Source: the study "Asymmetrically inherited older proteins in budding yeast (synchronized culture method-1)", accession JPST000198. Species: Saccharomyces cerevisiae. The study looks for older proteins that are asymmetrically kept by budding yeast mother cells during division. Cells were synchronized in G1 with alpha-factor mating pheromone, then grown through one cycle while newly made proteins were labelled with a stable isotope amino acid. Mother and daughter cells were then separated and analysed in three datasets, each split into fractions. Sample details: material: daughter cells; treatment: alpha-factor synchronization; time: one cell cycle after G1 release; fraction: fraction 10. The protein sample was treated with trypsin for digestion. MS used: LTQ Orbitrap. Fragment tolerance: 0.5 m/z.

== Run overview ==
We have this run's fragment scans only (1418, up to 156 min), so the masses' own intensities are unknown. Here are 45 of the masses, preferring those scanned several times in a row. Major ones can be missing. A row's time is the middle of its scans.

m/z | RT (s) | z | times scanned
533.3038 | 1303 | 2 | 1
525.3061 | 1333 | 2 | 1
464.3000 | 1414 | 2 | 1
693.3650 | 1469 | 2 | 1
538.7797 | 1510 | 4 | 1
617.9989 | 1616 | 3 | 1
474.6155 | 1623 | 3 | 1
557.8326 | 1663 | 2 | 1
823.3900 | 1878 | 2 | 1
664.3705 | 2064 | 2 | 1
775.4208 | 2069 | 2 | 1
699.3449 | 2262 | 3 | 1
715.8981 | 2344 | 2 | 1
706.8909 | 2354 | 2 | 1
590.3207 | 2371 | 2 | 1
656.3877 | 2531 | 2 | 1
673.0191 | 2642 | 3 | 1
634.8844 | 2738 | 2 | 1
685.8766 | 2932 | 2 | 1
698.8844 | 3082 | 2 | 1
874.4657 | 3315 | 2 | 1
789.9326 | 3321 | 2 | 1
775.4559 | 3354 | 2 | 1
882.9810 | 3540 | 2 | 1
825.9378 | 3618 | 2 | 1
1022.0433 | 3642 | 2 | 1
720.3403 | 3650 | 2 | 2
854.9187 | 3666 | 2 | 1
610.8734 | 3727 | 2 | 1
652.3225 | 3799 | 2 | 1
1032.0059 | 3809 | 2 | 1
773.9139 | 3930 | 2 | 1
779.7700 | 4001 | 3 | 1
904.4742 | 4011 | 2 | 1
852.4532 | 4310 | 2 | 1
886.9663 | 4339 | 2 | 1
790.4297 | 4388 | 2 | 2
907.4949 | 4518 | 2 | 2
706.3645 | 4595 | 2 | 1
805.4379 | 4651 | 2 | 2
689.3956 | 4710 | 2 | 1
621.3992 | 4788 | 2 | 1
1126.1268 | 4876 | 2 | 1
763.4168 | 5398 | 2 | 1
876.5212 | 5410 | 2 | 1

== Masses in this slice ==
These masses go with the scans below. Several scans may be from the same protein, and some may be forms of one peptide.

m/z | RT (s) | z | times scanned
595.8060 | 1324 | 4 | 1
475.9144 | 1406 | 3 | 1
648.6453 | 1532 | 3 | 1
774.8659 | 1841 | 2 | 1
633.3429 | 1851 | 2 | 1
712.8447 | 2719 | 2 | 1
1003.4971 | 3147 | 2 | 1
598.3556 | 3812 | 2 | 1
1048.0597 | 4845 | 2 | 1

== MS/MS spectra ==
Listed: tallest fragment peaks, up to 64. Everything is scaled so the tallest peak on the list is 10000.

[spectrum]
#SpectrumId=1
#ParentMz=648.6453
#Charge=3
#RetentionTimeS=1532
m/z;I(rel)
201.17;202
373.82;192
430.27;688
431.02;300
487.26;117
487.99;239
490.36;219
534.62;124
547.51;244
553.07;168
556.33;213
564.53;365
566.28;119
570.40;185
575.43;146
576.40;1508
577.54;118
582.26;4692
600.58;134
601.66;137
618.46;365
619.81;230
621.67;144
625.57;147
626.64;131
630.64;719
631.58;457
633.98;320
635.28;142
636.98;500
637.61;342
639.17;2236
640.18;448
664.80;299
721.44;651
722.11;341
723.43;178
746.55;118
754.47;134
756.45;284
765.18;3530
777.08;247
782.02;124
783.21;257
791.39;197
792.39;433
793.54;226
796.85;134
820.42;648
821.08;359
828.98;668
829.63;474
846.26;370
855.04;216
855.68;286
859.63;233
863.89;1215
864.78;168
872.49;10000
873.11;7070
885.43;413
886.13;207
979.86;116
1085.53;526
Interpreted peaks: 872.49 y14^2, 582.26 y14^3, 765.18 y12^2, 576.40 y14-NH3^3 or y14-H2O^3, 863.89 y14-NH3^2 or y14-H2O^2, 430.27 y6^2, 828.98 y13^2, 721.44 y11^2, 1085.53 b10, 885.43 b15^2, 618.46 y4, 821.08 b14^2, 859.63 y6, 490.36 y3, 556.33 y8^2, 201.17 b2
Shortlist:
#1 SISQSNSEHDIKQWER	99%
Source protein: Benzil reductase ((S)-benzoin forming) IRC24 (IRC24, P40580)

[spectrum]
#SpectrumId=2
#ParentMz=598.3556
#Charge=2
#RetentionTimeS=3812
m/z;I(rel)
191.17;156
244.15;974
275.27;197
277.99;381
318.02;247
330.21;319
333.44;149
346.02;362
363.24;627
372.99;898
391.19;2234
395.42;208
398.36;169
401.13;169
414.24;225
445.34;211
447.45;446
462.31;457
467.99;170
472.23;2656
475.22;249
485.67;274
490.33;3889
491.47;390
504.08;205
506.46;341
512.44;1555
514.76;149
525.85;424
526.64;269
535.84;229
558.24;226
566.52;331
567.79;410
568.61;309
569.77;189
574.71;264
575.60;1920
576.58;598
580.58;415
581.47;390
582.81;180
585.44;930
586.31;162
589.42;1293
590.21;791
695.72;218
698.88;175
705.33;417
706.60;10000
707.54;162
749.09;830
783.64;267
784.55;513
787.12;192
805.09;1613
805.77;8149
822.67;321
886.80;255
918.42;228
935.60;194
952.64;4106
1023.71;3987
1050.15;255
Interpreted peaks: 952.64 y9, 589.42 parent-H2O^2, 244.15 b2 or y2
Shortlist:
#1 QDLIPSIGKPK	50%
Source protein: Putative pyridoxal kinase BUD17 (BUD17, P53727), if the peptide is right

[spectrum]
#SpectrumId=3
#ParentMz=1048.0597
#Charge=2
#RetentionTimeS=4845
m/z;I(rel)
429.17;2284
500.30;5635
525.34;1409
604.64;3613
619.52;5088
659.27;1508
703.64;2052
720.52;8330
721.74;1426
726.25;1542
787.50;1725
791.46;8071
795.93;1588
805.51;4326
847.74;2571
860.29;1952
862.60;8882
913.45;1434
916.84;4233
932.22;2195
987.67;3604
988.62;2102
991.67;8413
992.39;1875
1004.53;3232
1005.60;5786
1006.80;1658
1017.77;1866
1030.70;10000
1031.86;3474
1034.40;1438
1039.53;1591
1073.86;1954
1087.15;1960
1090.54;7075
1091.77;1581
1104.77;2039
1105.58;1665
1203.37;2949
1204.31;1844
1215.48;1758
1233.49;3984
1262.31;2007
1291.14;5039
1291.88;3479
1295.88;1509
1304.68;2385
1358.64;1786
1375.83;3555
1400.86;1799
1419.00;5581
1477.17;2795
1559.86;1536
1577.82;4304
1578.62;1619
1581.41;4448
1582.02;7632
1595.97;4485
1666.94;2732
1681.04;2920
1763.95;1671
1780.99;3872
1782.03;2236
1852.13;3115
Interpreted peaks: 862.60 y9, 991.67 y10, 720.52 y7, 791.46 y8, 1582.02 y15, 1090.54 y11, 1005.60 b9, 1419.00 y14, 619.52 y6, 1291.14 y13, 805.51 b7, 1233.49 b11, 987.67 b9-H2O, 1375.83 b13, 1004.53 y19^2, 1681.04 y16, 1304.68 b12, 703.64 y7-NH3, 1104.77 b10, 1400.86 y14-H2O, 1358.64 b13-NH3, 787.50 b7-H2O, 1105.58 b10+i, 659.27 b6-H2O
Shortlist:
#1 SQAQVYQSIVEAATLANAPK[Label:13C(6)]	99%
Source protein: General negative regulator of transcription subunit 1 (CDC39, P25655)

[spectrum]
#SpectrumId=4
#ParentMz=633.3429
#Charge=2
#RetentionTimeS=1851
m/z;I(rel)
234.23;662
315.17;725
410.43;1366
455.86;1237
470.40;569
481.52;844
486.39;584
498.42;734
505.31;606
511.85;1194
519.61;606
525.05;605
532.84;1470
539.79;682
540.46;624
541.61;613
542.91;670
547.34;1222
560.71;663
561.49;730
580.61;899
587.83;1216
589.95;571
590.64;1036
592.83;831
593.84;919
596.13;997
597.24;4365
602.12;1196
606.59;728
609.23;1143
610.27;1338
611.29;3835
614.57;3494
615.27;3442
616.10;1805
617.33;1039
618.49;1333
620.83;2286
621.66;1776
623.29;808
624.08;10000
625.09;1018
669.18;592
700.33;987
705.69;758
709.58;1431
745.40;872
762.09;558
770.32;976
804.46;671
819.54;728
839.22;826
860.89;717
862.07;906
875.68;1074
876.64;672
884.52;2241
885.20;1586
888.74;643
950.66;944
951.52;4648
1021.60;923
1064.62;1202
Interpreted peaks: 624.08 parent-H2O^2, 951.52 y10, 532.84 y11^2, 709.58 y7, 410.43 y4, 1064.62 y11, 580.61 y6, 481.52 y5, 315.17 b3, 540.46 b6-NH3, 486.39 b5, 589.95 y12^2
Shortlist:
#1 SNIGNAEVAGLSK[Label:13C(6)]	99%
Source protein: High-affinity nicotinic acid transporter (TNA1, P53322)

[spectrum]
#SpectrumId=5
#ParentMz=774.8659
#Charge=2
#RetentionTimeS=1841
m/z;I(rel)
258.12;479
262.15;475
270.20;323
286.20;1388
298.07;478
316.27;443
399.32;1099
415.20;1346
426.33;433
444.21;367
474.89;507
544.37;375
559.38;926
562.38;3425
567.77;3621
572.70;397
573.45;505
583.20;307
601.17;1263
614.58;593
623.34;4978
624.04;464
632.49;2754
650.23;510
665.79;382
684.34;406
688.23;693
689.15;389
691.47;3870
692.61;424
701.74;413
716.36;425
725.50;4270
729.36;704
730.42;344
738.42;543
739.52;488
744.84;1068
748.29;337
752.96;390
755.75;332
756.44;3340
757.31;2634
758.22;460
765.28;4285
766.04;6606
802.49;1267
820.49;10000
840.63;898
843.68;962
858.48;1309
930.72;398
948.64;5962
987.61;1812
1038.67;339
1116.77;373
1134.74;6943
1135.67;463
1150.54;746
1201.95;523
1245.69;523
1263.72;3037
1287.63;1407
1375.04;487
Interpreted peaks: 820.49 y6, 1134.74 y8, 766.04 parent-H2O^2, 948.64 y7, 725.50 y10^2, 691.47 y5, 567.77 y8^2, 562.38 y4, 1263.72 y9, 632.49 y9^2, 987.61 b7, 1287.63 b9, 286.20 b2, 415.20 b3, 858.48 b6, 802.49 y6-H2O, 601.17 b4, 399.32 y3, 840.63 b6-H2O, 1150.54 b8, 729.36 b5, 1245.69 y9-H2O, 474.89 y7^2, 573.45 a4, 258.12 a2, 262.15 y2, 1135.67 y8+i, 692.61 y5+i, 544.37 y4-H2O, 1116.77 y8-H2O, 730.42 b5+i
Shortlist:
#1 VWEWKEEYHSR	99%
Source protein: Valine--tRNA ligase, mitochondrial (VAS1, P07806)

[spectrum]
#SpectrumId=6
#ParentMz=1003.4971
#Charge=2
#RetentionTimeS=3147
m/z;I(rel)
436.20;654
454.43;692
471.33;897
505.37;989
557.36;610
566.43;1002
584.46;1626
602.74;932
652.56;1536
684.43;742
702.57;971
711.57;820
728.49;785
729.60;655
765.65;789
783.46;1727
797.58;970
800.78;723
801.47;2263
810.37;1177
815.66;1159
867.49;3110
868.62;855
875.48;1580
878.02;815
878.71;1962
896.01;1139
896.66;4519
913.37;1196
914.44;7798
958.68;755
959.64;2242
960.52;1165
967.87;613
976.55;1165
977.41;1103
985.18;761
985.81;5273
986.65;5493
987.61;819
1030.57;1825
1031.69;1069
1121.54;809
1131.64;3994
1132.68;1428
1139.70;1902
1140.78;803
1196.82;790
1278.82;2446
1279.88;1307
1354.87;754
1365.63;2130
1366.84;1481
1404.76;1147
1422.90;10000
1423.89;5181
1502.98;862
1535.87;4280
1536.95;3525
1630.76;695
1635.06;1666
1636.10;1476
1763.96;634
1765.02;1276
Interpreted peaks: 1422.90 y14, 1423.89 y14+i, 1535.87 y15, 1131.64 y11, 1536.95 y15+i, 867.49 y9, 1278.82 y12, 959.64 b9-NH3, 1365.63 y13, 1139.70 b10, 1030.57 y10, 1635.06 y16, 584.46 b5, 875.48 b8, 652.56 y6, 1636.10 y16+i, 1132.68 y11+i, 1279.88 y12+i, 810.37 y8, 960.52 b9-NH3+i, 976.55 b9, 815.66 b16^2, 1404.76 y14-H2O, 1031.69 y10+i, 566.43 b5-H2O or y11^2, 505.37 y5, 471.33 b4, 868.62 y9+i, 711.57 b7-NH3, 1121.54 b10-H2O, 1140.78 b10+i, 1196.82 b11, 728.49 b7, 958.68 b9-H2O, 1354.87 b13, 454.43 b4-NH3, 1763.96 y17, 557.36 y11-H2O^2
Shortlist:
#1 NKEVIGSFTYGSAFGATEK	99%
Source protein: Uncharacterized protein YMR315W (YMR315W, Q04869)

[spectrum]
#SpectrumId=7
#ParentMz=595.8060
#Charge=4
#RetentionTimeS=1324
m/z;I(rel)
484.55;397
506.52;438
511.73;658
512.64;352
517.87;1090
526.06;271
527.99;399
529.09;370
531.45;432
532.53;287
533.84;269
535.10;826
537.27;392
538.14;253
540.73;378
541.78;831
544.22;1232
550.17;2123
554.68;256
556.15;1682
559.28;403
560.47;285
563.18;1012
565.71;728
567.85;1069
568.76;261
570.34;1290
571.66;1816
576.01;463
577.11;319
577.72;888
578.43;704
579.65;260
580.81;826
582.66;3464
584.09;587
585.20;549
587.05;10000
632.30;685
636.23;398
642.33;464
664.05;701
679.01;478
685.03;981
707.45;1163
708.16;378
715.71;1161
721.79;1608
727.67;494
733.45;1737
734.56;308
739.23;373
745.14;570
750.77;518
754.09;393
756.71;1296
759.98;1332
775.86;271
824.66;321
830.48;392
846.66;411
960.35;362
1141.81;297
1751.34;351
Interpreted peaks: 550.17 b15^3 or y16-H2O^3, 571.66 y11^2, 733.45 y7, 556.15 y16^3 or b10^2, 721.79 y20-H2O^3 or y20-NH3^3, 756.71 y21^3, 544.22 b15-H2O^3, 707.45 y14^2, 517.87 y15^3, 685.03 y19^3, 664.05 y13^2, 632.30 y6, 531.45 y5, 846.66 y8, 527.99 b9^2, 830.48 b7, 734.56 y7+i, 1141.81 y11
Shortlist:
#1 LSQKEEDHSGKPPTITTSPAEK	99%
Source protein: Down-regulator of invasive growth 2 (DIG2, Q03373)

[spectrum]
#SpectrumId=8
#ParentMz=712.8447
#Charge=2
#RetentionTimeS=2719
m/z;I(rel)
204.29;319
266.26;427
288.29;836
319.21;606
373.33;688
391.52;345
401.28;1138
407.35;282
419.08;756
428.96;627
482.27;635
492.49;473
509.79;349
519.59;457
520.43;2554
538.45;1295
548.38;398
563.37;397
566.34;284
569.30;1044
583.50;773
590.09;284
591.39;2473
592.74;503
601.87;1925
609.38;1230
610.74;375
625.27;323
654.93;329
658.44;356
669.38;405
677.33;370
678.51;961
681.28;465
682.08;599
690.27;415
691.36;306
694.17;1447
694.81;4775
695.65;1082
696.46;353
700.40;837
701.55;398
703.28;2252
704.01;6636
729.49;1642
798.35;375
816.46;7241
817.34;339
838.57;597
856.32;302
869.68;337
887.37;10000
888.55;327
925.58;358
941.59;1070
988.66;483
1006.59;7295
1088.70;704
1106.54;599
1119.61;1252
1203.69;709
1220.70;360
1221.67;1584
Interpreted peaks: none
Shortlist: unidentified

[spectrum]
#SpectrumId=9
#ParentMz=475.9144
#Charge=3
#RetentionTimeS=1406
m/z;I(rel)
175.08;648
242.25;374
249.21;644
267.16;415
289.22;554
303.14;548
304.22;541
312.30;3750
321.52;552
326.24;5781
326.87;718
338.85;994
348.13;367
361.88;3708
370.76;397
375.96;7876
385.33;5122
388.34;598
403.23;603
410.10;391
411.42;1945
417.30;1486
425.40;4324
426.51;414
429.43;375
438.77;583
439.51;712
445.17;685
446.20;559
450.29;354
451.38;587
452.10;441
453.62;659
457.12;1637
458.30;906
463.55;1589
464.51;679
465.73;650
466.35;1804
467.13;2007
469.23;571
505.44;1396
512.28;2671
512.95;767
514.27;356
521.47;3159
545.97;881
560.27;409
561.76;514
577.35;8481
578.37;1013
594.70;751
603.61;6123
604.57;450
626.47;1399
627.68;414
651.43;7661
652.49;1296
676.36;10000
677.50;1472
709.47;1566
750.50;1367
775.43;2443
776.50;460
Interpreted peaks: 676.36 y5, 577.35 y4, 375.96 b6^2, 651.43 b5, 326.24 b5^2, 385.33 b3, 425.40 b7^2, 521.47 y8^2, 512.28 y8-H2O^2, 775.43 y6, 457.12 y7^2, 417.30 y3, 677.50 y5+i, 626.47 b10^2, 505.44 b8^2, 750.50 b6, 652.49 b5+i, 578.37 y4+i, 338.85 y5^2, 388.34 y6^2, 776.50 y6+i, 560.27 y4-NH3, 242.25 a2, 514.27 b4
Shortlist:
#1 IRDEHVVC[Carbamidomethyl]IER	99%
Source protein: Hydroxyacyl-thioester dehydratase type 2, mitochondrial (HTD2, P38790)

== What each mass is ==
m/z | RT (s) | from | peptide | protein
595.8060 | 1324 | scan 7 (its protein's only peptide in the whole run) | LSQKEEDHSGKPPTITTSPAEK | DIG2 (rests on one peptide)
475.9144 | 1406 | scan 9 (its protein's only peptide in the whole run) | IRDEHVVC[Carbamidomethyl]IER | HTD2 (rests on one peptide)
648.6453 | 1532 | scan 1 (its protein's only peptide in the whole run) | SISQSNSEHDIKQWER | IRC24 (rests on one peptide)
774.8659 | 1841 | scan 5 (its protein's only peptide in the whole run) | VWEWKEEYHSR | VAS1 (rests on one peptide)
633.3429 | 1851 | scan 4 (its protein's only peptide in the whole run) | SNIGNAEVAGLSK[Label:13C(6)] | TNA1 (rests on one peptide)
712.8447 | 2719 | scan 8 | not assigned | -
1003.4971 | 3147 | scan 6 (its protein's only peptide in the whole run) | NKEVIGSFTYGSAFGATEK | YMR315W (rests on one peptide)
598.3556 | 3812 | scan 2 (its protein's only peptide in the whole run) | QDLIPSIGKPK (only a guess) | BUD17, if the peptide is right (rests on one peptide)
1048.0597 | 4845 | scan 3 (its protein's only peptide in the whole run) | SQAQVYQSIVEAATLANAPK[Label:13C(6)] | CDC39 (rests on one peptide)